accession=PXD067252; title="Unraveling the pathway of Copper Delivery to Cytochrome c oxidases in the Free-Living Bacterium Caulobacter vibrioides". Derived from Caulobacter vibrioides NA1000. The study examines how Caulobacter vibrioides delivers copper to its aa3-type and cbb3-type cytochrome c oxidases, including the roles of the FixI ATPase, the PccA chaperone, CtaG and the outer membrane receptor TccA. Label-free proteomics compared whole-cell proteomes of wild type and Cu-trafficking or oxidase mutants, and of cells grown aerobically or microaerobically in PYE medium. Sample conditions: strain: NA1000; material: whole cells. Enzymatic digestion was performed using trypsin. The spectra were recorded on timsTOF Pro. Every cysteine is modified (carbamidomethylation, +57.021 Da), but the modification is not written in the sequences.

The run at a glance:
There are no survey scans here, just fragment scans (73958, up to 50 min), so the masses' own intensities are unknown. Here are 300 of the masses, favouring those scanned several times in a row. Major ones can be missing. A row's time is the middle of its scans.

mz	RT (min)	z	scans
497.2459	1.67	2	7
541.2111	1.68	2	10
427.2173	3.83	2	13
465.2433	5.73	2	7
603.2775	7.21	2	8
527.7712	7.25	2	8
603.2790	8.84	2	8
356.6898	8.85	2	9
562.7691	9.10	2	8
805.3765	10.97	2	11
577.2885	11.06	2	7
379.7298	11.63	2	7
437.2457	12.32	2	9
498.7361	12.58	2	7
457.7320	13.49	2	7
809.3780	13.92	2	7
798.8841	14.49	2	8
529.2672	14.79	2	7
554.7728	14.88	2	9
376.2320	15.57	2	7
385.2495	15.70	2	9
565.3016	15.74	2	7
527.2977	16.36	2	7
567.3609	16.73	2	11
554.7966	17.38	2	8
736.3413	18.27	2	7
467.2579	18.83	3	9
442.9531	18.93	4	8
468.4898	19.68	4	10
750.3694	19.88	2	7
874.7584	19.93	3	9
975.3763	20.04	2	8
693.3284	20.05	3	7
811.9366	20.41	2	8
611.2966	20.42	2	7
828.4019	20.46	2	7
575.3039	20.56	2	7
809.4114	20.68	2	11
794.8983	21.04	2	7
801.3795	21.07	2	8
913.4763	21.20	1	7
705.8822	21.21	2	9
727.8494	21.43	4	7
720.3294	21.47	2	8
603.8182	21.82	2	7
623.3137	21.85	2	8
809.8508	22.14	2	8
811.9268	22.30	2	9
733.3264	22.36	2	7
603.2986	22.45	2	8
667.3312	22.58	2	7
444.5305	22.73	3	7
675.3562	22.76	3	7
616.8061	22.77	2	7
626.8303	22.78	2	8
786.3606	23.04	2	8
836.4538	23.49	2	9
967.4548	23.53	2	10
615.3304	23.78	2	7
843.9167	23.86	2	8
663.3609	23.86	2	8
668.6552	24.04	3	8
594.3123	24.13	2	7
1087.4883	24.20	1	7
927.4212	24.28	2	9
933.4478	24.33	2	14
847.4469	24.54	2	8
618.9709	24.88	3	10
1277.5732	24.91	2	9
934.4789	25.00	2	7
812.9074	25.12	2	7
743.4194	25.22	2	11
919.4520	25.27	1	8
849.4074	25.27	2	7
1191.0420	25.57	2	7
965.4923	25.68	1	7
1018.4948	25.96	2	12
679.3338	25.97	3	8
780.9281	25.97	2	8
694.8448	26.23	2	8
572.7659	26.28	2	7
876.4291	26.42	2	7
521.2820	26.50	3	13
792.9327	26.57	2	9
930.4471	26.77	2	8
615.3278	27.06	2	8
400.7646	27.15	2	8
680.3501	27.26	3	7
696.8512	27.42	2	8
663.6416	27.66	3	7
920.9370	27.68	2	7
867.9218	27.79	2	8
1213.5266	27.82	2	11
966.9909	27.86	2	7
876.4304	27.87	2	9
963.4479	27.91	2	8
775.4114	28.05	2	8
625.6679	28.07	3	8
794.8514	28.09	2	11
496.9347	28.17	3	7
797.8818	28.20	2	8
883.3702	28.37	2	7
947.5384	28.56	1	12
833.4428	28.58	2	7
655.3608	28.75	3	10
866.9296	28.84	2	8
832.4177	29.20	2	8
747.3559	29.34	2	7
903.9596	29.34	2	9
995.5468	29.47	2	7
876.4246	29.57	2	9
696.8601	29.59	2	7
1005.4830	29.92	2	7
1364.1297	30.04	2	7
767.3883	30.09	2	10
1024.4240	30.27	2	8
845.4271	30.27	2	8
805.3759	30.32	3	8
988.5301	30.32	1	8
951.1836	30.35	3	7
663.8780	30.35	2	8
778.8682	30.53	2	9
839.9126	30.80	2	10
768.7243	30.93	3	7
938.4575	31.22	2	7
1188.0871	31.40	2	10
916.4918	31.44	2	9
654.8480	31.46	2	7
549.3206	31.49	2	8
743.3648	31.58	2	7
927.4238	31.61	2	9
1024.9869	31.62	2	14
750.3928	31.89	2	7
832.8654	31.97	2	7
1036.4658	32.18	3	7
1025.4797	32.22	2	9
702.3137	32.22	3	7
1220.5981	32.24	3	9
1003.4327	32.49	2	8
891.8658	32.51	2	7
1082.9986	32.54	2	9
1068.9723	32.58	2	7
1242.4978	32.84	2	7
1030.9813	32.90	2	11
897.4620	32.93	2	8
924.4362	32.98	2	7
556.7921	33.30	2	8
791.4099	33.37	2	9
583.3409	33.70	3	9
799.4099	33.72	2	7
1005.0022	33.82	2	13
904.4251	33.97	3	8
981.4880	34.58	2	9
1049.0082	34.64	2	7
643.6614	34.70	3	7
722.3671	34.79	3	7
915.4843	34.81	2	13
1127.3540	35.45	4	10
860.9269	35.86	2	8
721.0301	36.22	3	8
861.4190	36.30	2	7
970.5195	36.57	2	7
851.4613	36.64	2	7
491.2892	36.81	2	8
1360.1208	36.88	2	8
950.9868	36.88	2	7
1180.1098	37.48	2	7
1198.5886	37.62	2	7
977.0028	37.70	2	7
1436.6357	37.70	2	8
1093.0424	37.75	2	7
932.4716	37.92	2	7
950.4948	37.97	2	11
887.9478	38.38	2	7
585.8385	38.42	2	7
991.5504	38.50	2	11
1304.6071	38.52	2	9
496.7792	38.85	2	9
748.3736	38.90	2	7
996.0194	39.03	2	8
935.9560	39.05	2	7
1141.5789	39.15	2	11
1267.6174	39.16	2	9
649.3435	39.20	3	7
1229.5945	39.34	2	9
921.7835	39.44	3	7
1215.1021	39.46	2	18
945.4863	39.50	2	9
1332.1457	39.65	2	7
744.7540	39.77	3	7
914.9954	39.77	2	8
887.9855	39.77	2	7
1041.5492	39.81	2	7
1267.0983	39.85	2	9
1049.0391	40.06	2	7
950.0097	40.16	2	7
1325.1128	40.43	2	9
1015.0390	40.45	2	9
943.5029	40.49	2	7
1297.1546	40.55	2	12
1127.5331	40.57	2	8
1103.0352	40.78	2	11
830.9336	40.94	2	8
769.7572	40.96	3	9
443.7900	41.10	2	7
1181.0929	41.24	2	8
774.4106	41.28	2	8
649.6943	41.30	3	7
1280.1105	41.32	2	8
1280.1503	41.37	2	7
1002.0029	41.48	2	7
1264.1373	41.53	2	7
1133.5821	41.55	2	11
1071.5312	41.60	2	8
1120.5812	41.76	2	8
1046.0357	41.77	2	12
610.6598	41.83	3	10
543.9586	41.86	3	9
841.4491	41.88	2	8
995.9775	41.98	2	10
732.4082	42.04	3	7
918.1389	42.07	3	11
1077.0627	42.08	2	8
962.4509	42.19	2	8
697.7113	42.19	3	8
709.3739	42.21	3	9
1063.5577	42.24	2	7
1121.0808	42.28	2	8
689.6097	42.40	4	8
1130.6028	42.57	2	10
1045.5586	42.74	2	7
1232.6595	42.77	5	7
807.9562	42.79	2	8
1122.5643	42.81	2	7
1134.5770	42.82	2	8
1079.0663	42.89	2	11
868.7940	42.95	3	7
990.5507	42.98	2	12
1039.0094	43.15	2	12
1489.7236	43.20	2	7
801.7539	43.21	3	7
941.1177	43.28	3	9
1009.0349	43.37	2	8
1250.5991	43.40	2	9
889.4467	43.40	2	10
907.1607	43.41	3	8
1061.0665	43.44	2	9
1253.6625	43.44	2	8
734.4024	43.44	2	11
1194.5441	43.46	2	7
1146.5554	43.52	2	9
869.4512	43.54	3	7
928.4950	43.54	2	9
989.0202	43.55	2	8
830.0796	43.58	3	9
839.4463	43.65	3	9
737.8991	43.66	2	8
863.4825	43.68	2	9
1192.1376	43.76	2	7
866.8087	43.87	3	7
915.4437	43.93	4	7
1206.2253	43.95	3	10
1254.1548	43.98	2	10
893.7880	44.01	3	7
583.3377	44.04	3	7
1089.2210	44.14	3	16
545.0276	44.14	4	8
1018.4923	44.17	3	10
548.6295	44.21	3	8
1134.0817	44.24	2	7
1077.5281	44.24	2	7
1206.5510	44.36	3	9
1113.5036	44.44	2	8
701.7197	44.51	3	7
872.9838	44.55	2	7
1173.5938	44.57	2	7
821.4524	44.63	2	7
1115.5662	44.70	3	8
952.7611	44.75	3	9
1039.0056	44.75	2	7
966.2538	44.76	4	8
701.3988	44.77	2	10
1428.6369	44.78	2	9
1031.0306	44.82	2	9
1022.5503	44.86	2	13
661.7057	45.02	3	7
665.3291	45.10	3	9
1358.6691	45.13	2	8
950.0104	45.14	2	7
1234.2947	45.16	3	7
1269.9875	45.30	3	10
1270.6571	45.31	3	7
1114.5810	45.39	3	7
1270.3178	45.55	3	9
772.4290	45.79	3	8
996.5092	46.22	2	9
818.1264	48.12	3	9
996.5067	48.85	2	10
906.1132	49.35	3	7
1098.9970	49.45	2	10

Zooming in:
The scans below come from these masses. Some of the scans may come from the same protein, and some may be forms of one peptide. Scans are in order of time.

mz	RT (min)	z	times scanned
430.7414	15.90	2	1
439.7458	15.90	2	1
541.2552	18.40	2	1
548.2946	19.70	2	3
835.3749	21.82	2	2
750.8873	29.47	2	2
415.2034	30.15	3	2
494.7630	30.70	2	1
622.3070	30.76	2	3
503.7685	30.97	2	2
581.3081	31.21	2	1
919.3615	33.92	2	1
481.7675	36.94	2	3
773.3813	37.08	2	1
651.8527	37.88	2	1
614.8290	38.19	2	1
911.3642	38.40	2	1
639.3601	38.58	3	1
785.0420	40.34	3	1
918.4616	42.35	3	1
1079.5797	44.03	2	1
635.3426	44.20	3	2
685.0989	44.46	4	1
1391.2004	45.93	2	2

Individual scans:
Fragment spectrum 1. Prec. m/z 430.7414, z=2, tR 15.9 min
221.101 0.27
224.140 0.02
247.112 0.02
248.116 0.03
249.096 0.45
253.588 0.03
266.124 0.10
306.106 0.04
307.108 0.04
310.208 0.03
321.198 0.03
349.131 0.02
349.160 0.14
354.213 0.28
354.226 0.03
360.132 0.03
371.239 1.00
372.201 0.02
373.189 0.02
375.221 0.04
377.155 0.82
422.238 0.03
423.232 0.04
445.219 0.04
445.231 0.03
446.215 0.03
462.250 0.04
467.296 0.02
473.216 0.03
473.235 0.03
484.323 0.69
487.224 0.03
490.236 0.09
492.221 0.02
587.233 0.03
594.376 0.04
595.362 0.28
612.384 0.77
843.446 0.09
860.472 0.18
Assigned peaks:
221.10  a2
249.10  b2
266.12  int(HQ)
349.16  a3
354.21  y3-NH3
360.13  b3-NH3
371.24  y3
375.22  y6 2+
377.16  b3
467.30  y4-NH3
473.22  b4-NH3
484.32  y4
490.24  b4
595.36  y5-NH3
612.38  y5
860.47  precursor
Potential peptides: {"(-18.01)-EHQLPVR": 0.90}
Source protein: Short-chain acyl-CoA hydrolase (CCNA_03342, A0A0H3CC32)

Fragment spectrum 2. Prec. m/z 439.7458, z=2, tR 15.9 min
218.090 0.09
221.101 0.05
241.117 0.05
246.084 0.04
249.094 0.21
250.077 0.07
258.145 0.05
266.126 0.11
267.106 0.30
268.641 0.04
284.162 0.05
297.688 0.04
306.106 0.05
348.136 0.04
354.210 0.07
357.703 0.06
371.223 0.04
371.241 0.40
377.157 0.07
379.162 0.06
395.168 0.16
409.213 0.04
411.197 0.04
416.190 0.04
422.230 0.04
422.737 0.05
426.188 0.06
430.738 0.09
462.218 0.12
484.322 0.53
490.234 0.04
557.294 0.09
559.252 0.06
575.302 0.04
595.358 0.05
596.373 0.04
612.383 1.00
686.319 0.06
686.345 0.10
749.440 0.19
Against scan 1, the neutral mass is about 18.01 Da heavier. Shared peaks include scan 1's y3, y4 and y5. Shifted by that mass: that scan's b2 to 267.11, b3 to 395.17.
Assigned peaks:
249.09  b2-H2O
266.13  int(HQ)
267.11  b2
354.21  y3-NH3
371.24  y3
377.16  b3-H2O
395.17  b3
430.74  precursor-H2O 2+
484.32  y4
595.36  y5-NH3
612.38  y5
749.44  y6
Potential peptides: {"EHQLPVR": 0.99}
Source protein: Short-chain acyl-CoA hydrolase (CCNA_03342, A0A0H3CC32)

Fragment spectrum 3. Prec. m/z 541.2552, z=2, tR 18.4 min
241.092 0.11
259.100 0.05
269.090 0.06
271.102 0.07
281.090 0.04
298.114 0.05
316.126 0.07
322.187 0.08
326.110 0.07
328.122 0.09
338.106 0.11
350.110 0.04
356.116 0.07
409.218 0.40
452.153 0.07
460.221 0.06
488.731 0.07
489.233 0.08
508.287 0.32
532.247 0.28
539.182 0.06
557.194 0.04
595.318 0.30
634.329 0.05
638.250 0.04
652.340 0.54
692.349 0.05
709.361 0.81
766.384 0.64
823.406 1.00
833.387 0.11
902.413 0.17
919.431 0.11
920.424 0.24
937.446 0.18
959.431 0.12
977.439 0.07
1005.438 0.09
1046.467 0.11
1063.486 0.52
Assigned peaks:
241.09  b3-H2O
259.10  b3
298.11  b4-H2O
316.13  b4
322.19  y2
356.12  b5-NH3
409.22  y3
460.22  y10-H2O 2+
488.73  y11-H2O 2+
489.23  y11-H2O 2+ iso1
508.29  y4
532.25  precursor-H2O 2+
557.19  b8-NH3
595.32  y5
634.33  y6-H2O
652.34  y6
709.36  y7
766.38  y8
823.41  y9
919.43  y10-H2O
920.42  y10-NH3
937.45  y10
977.44  y11-NH3
Potential peptides: {"SGNGGGGSVSFR": 0.99}
Source protein: GTPase Obg/CgtA (cgtA, B8GYI7)

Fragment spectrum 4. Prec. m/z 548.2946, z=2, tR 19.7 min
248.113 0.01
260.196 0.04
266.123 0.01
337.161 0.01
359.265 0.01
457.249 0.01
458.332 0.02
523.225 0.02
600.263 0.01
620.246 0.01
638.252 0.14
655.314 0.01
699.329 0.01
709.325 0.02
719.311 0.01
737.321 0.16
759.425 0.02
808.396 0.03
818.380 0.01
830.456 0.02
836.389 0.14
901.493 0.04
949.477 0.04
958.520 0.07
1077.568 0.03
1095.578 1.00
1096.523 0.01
Assigned peaks:
248.11  b3-H2O
260.20  y2
266.12  b3
337.16  b4
359.27  y3
458.33  y4
523.23  b6
620.25  b7-H2O
638.25  b7
709.33  a8
719.31  b8-H2O
737.32  b8
759.43  y7
808.40  a9
818.38  b9-H2O
830.46  y8
836.39  b9
901.49  y9
949.48  b10
958.52  y10
1095.58  precursor
Potential peptides: {"HGAAGEDVVLK": 0.99}
Source protein: GTPase Obg/CgtA (cgtA, B8GYI7)

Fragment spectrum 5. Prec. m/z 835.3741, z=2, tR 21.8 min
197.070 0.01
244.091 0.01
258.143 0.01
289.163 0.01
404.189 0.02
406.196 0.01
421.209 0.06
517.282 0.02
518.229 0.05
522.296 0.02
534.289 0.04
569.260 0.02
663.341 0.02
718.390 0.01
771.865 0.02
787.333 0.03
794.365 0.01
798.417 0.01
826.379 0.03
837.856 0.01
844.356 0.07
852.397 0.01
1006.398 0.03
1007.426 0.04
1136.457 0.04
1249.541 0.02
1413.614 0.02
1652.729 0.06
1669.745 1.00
Assigned peaks:
258.14  b2
289.16  y3
404.19  y4
406.20  int(YIE)
421.21  b3
518.23  y6
534.29  b4
569.26  int(YIEY)
663.34  b5
787.33  y9
826.38  precursor-H2O 2+
844.36  y10
1007.43  y11
1136.46  y12
1249.54  y13
1669.75  precursor
Potential peptides: {"EKYIEYGGPDGGDGGR": 0.99}
Source protein: GTPase Obg/CgtA (cgtA, B8GYI7)

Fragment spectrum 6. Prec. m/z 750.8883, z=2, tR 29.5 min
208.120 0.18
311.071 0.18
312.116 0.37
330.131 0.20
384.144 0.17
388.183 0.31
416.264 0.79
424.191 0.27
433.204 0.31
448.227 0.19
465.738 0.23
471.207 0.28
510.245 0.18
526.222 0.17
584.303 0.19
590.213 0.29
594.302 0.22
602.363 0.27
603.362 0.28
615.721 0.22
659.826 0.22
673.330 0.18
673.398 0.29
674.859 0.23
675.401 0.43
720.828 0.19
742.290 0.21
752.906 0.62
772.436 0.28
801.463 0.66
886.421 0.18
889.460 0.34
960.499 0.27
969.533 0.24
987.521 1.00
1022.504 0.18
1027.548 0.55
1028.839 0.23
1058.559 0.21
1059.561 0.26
Assigned peaks:
312.12  int(EEA-H2O)
330.13  int(EEA)
416.26  y4
594.30  y12 2+
602.36  y6
673.40  y7
801.46  y8
987.52  y10
1058.56  y11
1059.56  y11 iso1
Potential peptides: {"ALEEAGEQASVALGR": 0.99}
Source protein: Uncharacterized protein (CCNA_03357, A0A0H3CD23)

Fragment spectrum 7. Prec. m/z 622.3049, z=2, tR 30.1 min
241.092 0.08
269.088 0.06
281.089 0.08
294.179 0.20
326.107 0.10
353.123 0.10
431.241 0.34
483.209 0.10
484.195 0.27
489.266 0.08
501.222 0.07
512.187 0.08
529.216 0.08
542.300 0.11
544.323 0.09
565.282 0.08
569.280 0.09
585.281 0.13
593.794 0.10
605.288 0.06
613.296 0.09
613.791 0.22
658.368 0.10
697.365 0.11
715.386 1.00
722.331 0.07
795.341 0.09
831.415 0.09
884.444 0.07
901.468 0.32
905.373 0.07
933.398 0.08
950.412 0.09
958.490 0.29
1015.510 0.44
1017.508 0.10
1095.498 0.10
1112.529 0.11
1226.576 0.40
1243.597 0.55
Assigned peaks:
269.09  b4-NH3
294.18  y2
326.11  b5-NH3
431.24  y3
501.22  a6
512.19  b6-NH3
529.22  b6
544.32  y4
565.28  y10 2+
585.28  y11-NH3 2+
593.79  y11 2+
613.30  precursor-H2O 2+
613.79  precursor-NH3 2+
658.37  y5
715.39  y6
884.44  y7-NH3
901.47  y7
933.40  b10-NH3
950.41  b10
958.49  y8
1015.51  y9
1112.53  y10-NH3
1243.60  precursor
Potential peptides: {"GGNGGWGNLHFK": 0.99}
Source protein: GTPase Obg/CgtA (cgtA, B8GYI7)

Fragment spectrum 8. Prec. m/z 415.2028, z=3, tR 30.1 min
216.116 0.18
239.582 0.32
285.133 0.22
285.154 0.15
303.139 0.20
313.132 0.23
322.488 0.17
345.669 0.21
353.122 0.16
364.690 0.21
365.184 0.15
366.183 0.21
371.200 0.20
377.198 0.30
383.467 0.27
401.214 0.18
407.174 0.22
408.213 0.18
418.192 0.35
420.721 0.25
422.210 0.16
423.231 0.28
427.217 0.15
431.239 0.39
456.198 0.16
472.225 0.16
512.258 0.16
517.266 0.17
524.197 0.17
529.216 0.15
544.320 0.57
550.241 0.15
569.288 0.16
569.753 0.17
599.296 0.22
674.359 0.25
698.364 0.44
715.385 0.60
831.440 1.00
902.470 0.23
Same neutral mass as scan 7, at another charge and at about the same time. Recurring here: that scan's b6, y3, y4 and y6.
Assigned peaks:
285.15  int(GNL)
431.24  y3
512.26  int(NLHF)
529.22  b6
544.32  y4
698.36  y6-NH3
715.39  y6
Potential peptides: {"GGNGGWGNLHFK": 0.90}
Source protein: GTPase Obg/CgtA (cgtA, B8GYI7)

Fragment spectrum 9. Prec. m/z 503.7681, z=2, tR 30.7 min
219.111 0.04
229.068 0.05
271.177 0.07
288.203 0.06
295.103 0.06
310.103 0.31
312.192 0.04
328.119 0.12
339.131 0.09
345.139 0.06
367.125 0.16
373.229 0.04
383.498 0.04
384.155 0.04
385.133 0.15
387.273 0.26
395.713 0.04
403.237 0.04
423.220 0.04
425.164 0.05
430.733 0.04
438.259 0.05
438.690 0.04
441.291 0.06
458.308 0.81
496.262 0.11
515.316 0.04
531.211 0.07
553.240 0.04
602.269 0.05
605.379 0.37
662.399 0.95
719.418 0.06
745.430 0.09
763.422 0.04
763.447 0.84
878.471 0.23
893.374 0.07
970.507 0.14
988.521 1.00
Assigned peaks:
219.11  int(FA)
271.18  y2-NH3
288.20  y2
328.12  b3-NH3
345.14  b3
373.23  y7-H2O 2+
384.16  b4-H2O
385.13  b4-NH3
387.27  y3
430.73  y8-H2O 2+
458.31  y4
531.21  b5-H2O
605.38  y5
662.40  y6
745.43  y7-H2O
763.45  y7
878.47  y8
Potential peptides: {"QDTGFAVIR": 0.99}
Source protein: Short-chain acyl-CoA hydrolase (CCNA_03342, A0A0H3CC32)

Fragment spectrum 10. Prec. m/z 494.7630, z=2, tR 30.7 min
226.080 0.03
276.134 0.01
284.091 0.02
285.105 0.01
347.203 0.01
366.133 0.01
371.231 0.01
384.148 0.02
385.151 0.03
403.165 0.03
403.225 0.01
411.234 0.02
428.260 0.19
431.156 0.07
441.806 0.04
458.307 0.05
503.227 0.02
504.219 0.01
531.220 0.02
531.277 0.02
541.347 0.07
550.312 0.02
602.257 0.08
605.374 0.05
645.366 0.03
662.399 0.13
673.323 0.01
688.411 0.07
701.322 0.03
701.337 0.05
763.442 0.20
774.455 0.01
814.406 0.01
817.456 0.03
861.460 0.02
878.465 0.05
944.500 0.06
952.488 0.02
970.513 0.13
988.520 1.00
Against scan 9, the neutral mass is about 18.01 Da lighter. The peaks in common include scan 9's y4, y5, y6 and y7.
Assigned peaks:
226.08  b2
276.13  int(GFA)
384.15  b4
458.31  y4
531.22  b5
602.26  b6
605.37  y5
645.37  y6-NH3
662.40  y6
673.32  a7
701.32  b7
763.44  y7
814.41  b8
988.52  precursor
Potential peptides: {"QD(-18.01)TGFAVIR": 0.65}
Source protein: Short-chain acyl-CoA hydrolase (CCNA_03342, A0A0H3CC32), if the peptide is right

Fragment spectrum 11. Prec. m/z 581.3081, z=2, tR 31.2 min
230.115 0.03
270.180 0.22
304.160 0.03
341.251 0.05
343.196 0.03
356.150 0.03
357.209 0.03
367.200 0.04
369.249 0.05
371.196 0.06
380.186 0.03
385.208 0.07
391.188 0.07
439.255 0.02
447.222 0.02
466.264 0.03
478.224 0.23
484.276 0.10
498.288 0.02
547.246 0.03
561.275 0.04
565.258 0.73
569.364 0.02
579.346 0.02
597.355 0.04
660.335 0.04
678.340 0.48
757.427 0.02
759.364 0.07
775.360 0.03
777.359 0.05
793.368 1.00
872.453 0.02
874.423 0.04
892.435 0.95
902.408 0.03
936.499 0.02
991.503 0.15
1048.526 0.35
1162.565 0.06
Assigned peaks:
270.18  b3
304.16  y2
341.25  a4
369.25  b4
466.26  b5-H2O
478.22  y4
484.28  b5
547.25  y5-H2O
565.26  y5
569.36  a6
579.35  b6-H2O
597.36  b6
660.34  y6-H2O
678.34  y6
775.36  y7-H2O
793.37  y7
874.42  y8-H2O
892.44  y8
991.50  y9
1048.53  y10
Potential peptides: {"LGVVDLSSSER": 0.99}
Source protein: GTPase Obg/CgtA (cgtA, B8GYI7)

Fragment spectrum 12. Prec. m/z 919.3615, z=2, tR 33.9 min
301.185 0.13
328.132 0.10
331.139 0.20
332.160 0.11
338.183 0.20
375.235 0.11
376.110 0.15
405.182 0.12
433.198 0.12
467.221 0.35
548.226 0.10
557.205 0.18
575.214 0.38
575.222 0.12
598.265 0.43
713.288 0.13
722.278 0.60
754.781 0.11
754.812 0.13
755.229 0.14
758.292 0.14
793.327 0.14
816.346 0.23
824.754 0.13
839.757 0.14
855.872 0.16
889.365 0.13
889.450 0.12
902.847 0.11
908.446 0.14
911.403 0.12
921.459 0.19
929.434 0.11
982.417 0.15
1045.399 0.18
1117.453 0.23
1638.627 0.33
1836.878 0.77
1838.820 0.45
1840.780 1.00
Assigned peaks:
331.14  b4
338.18  y2
467.22  y3
557.21  b6-H2O
575.21  b6
598.27  y4
722.28  b7
793.33  b8
816.35  y6
1045.40  y8
1638.63  y13
Potential peptides: {"GAAMEDFADNM(+15.99)AMEYR": 0.98}
Source protein: 3-hydroxyisobutyryl-CoA hydrolase (CCNA_01414, A0A0H3C7V7)

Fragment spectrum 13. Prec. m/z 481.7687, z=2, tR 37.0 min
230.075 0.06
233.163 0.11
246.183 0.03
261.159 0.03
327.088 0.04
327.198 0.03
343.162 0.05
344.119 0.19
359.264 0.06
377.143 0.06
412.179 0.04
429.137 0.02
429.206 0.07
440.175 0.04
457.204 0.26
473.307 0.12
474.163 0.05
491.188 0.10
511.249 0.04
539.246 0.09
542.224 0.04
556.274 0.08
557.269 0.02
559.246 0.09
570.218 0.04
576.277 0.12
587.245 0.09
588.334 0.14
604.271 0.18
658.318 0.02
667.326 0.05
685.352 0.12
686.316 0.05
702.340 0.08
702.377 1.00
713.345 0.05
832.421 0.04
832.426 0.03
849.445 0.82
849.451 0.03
Assigned peaks:
233.16  a2
261.16  b2
473.31  b4
588.33  b5
685.35  y6-NH3
702.38  y6
832.42  y7-NH3
849.45  y7
Potential peptides: {"LFVLDAER": 0.95}
Source protein: DUF1778 domain-containing protein (CA606_10580, A0A290MZS6)

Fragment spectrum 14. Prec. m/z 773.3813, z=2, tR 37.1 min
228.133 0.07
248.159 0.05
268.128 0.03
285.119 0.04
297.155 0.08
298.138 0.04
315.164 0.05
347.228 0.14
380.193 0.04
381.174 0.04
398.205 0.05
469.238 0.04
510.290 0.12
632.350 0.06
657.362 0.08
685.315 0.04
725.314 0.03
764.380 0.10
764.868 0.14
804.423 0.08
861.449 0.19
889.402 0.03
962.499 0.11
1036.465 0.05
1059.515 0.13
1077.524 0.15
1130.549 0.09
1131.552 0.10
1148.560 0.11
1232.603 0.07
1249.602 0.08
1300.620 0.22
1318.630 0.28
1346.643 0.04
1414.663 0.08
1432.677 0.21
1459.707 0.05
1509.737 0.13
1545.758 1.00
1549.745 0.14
Assigned peaks:
228.13  b2
248.16  y2
285.12  int(NST(-18.01))
297.16  b3-H2O
298.14  b3-NH3
315.16  b3
347.23  y3
380.19  b4-H2O
381.17  b4-NH3
398.21  b4
469.24  b5
510.29  y4
657.36  y5
685.32  b7
725.31  b8-NH3
764.38  precursor-H2O 2+
764.87  precursor-NH3 2+
804.42  y6
861.45  y7
889.40  b9
962.50  y8
1036.47  b10
1059.52  y9-H2O
1077.52  y9
1130.55  y10-H2O
1131.55  y10-NH3
1148.56  y10
1300.62  y12-H2O
1318.63  y12
1414.66  y13-H2O
1432.68  y13
1545.76  precursor
Potential peptides: {"LNST(-18.01)ADTGFFYVTK": 0.55, "LNS(-18.01)TADTGFFYVTK": 0.35}
Localization is not certain.
Source protein: Large ribosomal subunit protein bL33 (rpmG, B8GZL9)

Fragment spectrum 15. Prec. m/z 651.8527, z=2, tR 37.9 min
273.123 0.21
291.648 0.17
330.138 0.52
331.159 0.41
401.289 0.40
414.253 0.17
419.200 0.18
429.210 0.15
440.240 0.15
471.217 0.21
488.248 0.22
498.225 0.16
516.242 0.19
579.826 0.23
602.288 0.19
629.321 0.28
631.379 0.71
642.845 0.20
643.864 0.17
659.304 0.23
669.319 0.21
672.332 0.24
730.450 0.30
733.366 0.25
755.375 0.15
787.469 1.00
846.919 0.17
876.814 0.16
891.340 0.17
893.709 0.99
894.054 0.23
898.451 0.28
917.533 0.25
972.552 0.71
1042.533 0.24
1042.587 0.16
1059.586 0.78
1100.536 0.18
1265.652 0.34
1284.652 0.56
Assigned peaks:
331.16  b4
401.29  y3
488.25  a6
498.23  b6-H2O
516.24  b6
579.83  y11 2+
631.38  y5
642.85  precursor-H2O 2+
672.33  b8
730.45  y6
755.38  b9-H2O
787.47  y7
972.55  y9
1059.59  y10
Potential peptides: {"SGVSGQGVTELLR": 0.99}
Source protein: GTPase Obg/CgtA (cgtA, B8GYI7)

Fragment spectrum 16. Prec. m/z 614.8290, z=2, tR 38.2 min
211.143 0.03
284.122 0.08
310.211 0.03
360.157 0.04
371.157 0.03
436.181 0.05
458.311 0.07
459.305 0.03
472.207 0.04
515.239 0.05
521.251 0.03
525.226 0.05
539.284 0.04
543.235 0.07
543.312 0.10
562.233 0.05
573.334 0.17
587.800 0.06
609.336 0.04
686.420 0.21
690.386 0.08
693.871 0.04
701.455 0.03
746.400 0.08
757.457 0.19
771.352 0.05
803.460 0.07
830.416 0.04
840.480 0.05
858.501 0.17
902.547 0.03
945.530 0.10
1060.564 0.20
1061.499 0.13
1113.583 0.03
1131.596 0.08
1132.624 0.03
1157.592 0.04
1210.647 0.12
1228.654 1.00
Assigned peaks:
284.12  b3
371.16  b4
458.31  y4
472.21  b5
525.23  b6-H2O
543.24  b6
573.33  y5
686.42  y6
757.46  y7
771.35  b8
840.48  y8-H2O
858.50  y8
945.53  y9
1060.56  y10
1113.58  y11-H2O
1131.60  y11
1228.65  precursor
Potential peptides: {"PADSTALDLAVR": 0.99}
Source protein: Uncharacterized protein (CCNA_03357, A0A0H3CD23)

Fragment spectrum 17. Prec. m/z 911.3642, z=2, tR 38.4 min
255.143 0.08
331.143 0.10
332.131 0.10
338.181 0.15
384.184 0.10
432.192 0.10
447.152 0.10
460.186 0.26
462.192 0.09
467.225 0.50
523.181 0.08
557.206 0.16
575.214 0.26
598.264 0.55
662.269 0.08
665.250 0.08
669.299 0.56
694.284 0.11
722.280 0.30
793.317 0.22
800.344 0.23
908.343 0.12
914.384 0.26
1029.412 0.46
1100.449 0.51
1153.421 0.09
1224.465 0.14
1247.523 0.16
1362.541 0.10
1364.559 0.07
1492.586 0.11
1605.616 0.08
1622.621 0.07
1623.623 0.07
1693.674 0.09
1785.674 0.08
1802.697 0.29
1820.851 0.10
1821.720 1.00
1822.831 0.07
Against scan 12, this peptide measures about 15.99 Da lighter. Recurring here: that scan's b4, b6, b7, b8, y2, y3 and y4. Moved by the same mass: scan 12's y6 to 800.34, y8 to 1029.41, y13 to 1622.62.
Assigned peaks:
331.14  b4
338.18  y2
432.19  a5
447.15  int(AMED)
460.19  b5
467.23  y3
523.18  int(MEDF)
557.21  b6-H2O
575.21  b6
598.26  y4
669.30  y5
694.28  a7
722.28  b7
793.32  b8
800.34  y6
908.34  b9
914.38  y7
1029.41  y8
1100.45  y9
1153.42  b11
1224.47  b12
1247.52  y10
1362.54  y11
1622.62  y13
1623.62  y13 iso1
1693.67  y14
1821.72  precursor
Potential peptides: {"GAAMEDFADNMAMEYR": 0.99}
Source protein: 3-hydroxyisobutyryl-CoA hydrolase (CCNA_01414, A0A0H3C7V7)

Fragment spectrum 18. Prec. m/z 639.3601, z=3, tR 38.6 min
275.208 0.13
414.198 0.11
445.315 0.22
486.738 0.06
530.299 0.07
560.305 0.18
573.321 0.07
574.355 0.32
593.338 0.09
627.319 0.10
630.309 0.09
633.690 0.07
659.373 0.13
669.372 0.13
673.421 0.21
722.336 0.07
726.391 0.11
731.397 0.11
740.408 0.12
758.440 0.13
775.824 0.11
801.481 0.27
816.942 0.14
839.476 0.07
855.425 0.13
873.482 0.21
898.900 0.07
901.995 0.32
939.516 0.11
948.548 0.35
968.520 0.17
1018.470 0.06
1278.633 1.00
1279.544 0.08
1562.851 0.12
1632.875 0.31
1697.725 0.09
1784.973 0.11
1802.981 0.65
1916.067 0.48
Assigned peaks:
275.21  y2
445.32  y4
530.30  y10-H2O 2+
574.36  y5
593.34  b6
633.69  precursor-NH3 3+
673.42  y6
740.41  b7
801.48  y8
816.94  y15 2+
839.48  b8
873.48  y16 2+
902.00  y17 2+
948.55  y9
968.52  b9
1632.88  y15
1784.97  y17-H2O
1802.98  y17
1916.07  precursor
Potential peptides: {"LGIATHFVEFGAVEGLKK": 0.99}
Source protein: 3-hydroxyisobutyryl-CoA hydrolase (CCNA_01414, A0A0H3C7V7)

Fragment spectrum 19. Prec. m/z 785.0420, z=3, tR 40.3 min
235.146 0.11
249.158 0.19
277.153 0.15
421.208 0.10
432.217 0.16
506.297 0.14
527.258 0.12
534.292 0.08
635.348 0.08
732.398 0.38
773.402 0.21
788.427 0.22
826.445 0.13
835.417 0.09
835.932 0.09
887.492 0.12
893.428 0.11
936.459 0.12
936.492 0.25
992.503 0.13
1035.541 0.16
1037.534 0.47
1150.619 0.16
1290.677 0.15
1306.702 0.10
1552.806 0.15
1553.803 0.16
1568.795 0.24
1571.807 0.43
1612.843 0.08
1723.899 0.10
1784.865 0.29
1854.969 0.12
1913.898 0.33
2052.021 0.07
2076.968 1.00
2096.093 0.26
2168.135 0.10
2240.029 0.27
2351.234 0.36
Assigned peaks:
249.16  a2
277.15  b2
773.40  y6
835.42  y14 2+
936.46  y7
1035.54  y8
1306.70  y11
1568.80  y13
1784.87  y15
1913.90  y16
2076.97  y17
2240.03  y18
Potential peptides: {"IYYEDTDFTGIVYHANYLR": 0.99}
Source protein: Short-chain acyl-CoA hydrolase (CCNA_03342, A0A0H3CC32)
Looks chimeric with: YVSAITGFPVQFNK (2+), giving b4 421.21, b5 534.29, y5 635.35, y8 936.49, y9 1037.53, y10 1150.62

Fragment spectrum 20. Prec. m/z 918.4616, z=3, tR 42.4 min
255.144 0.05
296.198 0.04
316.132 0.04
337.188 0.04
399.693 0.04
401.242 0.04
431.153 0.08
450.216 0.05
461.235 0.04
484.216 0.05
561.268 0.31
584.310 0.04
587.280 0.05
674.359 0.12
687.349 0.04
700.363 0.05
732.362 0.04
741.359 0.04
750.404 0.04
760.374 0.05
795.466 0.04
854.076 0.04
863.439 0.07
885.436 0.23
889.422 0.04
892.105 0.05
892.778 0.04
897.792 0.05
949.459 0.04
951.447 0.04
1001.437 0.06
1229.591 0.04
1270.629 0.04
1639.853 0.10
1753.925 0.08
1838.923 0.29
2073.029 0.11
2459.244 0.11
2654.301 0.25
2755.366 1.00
Assigned peaks:
296.20  b3
450.22  y4
587.28  y5
795.47  b8
885.44  y24 3+
1001.44  y9
1229.59  y22 2+
1270.63  y23-NH3 2+
1639.85  b15
2654.30  y24
Potential peptides: {"VPVGTEVLEEDKETLIADLDHAGM(+15.99)R": 0.90}
Source protein: GTPase Obg/CgtA (cgtA, B8GYI7)

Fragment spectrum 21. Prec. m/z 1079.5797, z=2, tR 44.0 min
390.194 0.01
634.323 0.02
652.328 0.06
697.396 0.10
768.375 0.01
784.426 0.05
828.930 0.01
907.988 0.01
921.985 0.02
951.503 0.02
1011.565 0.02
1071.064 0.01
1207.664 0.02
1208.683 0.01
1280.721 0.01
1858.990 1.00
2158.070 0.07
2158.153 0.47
Assigned peaks:
390.19  y4
634.32  b6-H2O
697.40  y7
784.43  y8
951.50  b9
1011.57  y10
1071.06  precursor-NH3 2+
1207.66  y12
1858.99  y19
Potential peptides: {"LWPPTGDLAPVNISPPLGEGK": 0.90}
Source protein: Very short patch repair (Vsr) endonuclease (CCNA_02876, A0A0H3CDB8)

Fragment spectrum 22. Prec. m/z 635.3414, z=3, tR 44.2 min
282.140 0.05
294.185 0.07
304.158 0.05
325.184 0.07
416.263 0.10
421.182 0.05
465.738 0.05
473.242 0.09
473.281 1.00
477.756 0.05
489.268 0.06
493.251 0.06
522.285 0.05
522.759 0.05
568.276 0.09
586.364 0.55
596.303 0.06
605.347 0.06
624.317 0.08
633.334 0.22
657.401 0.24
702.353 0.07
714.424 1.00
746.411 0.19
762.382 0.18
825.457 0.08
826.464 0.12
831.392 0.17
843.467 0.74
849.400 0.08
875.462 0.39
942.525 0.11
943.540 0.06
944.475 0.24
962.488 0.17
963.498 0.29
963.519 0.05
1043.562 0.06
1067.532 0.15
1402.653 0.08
Assigned peaks:
416.26  y3
421.18  int(PAHD)
473.28  y4
522.29  b10-H2O 2+
586.36  y5
624.32  b12 2+
633.33  b6
657.40  y6
714.42  y7
746.41  b7
825.46  y8-H2O
843.47  y8
875.46  b8
942.53  y9
944.48  b9-H2O
962.49  b9
1043.56  b10-H2O
Potential peptides: {"IPAHDVLESVEGALGQIR": 0.90}
Source protein: Very short patch repair (Vsr) endonuclease (CCNA_02876, A0A0H3CDB8)

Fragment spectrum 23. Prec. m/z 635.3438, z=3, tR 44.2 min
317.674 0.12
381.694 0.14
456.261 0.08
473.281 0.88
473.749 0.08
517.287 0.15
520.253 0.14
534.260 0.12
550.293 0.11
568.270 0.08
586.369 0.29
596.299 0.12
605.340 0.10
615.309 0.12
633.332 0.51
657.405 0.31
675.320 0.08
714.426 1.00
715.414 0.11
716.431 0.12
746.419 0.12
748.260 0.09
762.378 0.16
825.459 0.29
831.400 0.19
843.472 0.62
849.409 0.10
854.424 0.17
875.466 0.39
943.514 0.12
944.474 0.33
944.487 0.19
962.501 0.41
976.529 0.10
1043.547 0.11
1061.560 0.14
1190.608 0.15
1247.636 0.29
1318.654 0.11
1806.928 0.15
Same precursor as scan 22 and at about the same time. Shared peaks include that scan's b7, b8, b9, y4, y5, y6, y7 and y8.
Assigned peaks:
456.26  y4-NH3
473.28  y4
520.25  int(PAHDV)
534.26  b5
586.37  y5
605.34  a6
615.31  b12-H2O 2+
633.33  b6
657.41  y6
714.43  y7
746.42  b7
825.46  y8-H2O
843.47  y8
875.47  b8
944.49  b9-H2O
962.50  b9
1043.55  b10-H2O
1061.56  b10
1190.61  b11
1247.64  b12
1318.65  b13
Potential peptides: {"IPAHDVLESVEGALGQIR": 0.99}
Source protein: Very short patch repair (Vsr) endonuclease (CCNA_02876, A0A0H3CDB8)

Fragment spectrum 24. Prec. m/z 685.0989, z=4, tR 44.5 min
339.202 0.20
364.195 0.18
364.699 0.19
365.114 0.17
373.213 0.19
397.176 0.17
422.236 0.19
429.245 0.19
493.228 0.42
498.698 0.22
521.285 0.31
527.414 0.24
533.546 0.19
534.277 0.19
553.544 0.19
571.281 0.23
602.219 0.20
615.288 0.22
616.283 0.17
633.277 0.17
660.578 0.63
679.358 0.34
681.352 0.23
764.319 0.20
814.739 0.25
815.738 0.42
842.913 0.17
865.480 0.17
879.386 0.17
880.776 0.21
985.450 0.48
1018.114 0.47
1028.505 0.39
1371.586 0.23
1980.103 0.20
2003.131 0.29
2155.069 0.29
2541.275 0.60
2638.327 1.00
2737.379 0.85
Against scan 20, the neutral mass is about 16.00 Da lighter. Shifted by that mass: scan 20's y5 to 571.28, y9 to 985.45, y24 to 2638.33.
Assigned peaks:
493.23  y9 2+
571.28  y5
814.74  y22 3+
842.91  y15 2+
985.45  y9
1028.51  y18 2+
2155.07  y19
2541.28  y23
2638.33  y24
2737.38  precursor
Potential peptides: {"VPVGTEVLEEDKETLIADLDHAGMR": 0.90}
Source protein: GTPase Obg/CgtA (cgtA, B8GYI7)

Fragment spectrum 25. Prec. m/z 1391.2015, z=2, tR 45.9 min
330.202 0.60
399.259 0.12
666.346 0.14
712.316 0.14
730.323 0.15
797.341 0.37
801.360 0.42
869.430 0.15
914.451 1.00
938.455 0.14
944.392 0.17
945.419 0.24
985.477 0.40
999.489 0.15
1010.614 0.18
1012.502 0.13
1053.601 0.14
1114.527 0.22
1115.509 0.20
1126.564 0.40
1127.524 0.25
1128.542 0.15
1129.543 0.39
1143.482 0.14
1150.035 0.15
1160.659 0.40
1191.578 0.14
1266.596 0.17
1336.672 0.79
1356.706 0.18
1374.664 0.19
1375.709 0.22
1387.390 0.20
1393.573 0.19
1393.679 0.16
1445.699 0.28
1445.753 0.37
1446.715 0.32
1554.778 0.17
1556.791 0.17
Assigned peaks:
330.20  y3
712.32  b7-H2O
730.32  b7
801.36  b8
914.45  b9
985.48  b10
1114.53  b11
1336.67  y12
1374.66  b13
1445.70  b14
1554.78  y14
Potential peptides: {"VEDVTDAALAEIFAPLPPGEEWTPLT": 0.90}
Source protein: 3-hydroxyisobutyryl-CoA hydrolase (CCNA_01414, A0A0H3C7V7)

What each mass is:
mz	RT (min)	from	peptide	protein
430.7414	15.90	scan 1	(-18.01)-EHQLPVR	Short-chain acyl-CoA hydrolase (A0A0H3CC32)
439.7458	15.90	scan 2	EHQLPVR	Short-chain acyl-CoA hydrolase (A0A0H3CC32)
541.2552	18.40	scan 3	SGNGGGGSVSFR	cgtA
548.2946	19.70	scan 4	HGAAGEDVVLK	cgtA
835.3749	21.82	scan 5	EKYIEYGGPDGGDGGR	cgtA
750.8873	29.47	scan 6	ALEEAGEQASVALGR	Uncharacterized protein (A0A0H3CD23)
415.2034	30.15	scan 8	GGNGGWGNLHFK	cgtA
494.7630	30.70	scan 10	QD(-18.01)TGFAVIR (uncertain)	Short-chain acyl-CoA hydrolase (A0A0H3CC32), if the peptide is right
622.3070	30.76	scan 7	GGNGGWGNLHFK	cgtA
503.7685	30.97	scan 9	QDTGFAVIR	Short-chain acyl-CoA hydrolase (A0A0H3CC32)
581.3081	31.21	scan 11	LGVVDLSSSER	cgtA
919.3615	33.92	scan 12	GAAMEDFADNM(+15.99)AMEYR	3-hydroxyisobutyryl-CoA hydrolase (A0A0H3C7V7)
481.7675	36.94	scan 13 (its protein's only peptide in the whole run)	LFVLDAER	DUF1778 domain-containing protein (A0A290MZS6) (rests on one peptide)
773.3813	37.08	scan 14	LNST(-18.01)ADTGFFYVTK (site uncertain)	rpmG
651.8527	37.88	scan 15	SGVSGQGVTELLR	cgtA
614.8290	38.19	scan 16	PADSTALDLAVR	Uncharacterized protein (A0A0H3CD23)
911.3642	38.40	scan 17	GAAMEDFADNMAMEYR	3-hydroxyisobutyryl-CoA hydrolase (A0A0H3C7V7)
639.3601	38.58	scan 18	LGIATHFVEFGAVEGLKK	3-hydroxyisobutyryl-CoA hydrolase (A0A0H3C7V7)
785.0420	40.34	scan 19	IYYEDTDFTGIVYHANYLR	Short-chain acyl-CoA hydrolase (A0A0H3CC32)
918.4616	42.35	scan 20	VPVGTEVLEEDKETLIADLDHAGM(+15.99)R	cgtA
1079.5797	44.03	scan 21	LWPPTGDLAPVNISPPLGEGK	Very short patch repair (Vsr) endonuclease (A0A0H3CDB8)
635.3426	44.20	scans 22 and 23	IPAHDVLESVEGALGQIR	Very short patch repair (Vsr) endonuclease (A0A0H3CDB8)
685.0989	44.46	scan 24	VPVGTEVLEEDKETLIADLDHAGMR	cgtA
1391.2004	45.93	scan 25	VEDVTDAALAEIFAPLPPGEEWTPLT	3-hydroxyisobutyryl-CoA hydrolase (A0A0H3C7V7)

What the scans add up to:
- Scans 1, 2, 9 and 19: 3 peptides of Short-chain acyl-CoA hydrolase (CCNA_03342, A0A0H3CC32). These scans cover residues 13-38 and 61-69 of its 147 residues. Scan 10 may belong here too.
- Scans 3, 4, 5, 7, 8, 11, 15, 20 and 24: 7 peptides of GTPase Obg/CgtA (cgtA, B8GYI7). These scans cover residues 13-24, 26-41, 79-114, 120-131, 198-208 and 309-321 of its 354 residues.
- Scans 6 and 16: 2 peptides of Uncharacterized protein (CCNA_03357, A0A0H3CD23). These scans cover residues 3-14 and 79-93 of its 127 residues.
- Scans 12, 17, 18 and 25: 3 peptides of 3-hydroxyisobutyryl-CoA hydrolase (CCNA_01414, A0A0H3C7V7). These scans cover residues 179-196, 277-292 and 325-350 of its 350 residues.
- Scans 21, 22 and 23: 2 peptides of Very short patch repair (Vsr) endonuclease (CCNA_02876, A0A0H3CDB8). These scans cover residues 94-111 and 119-139 of its 146 residues.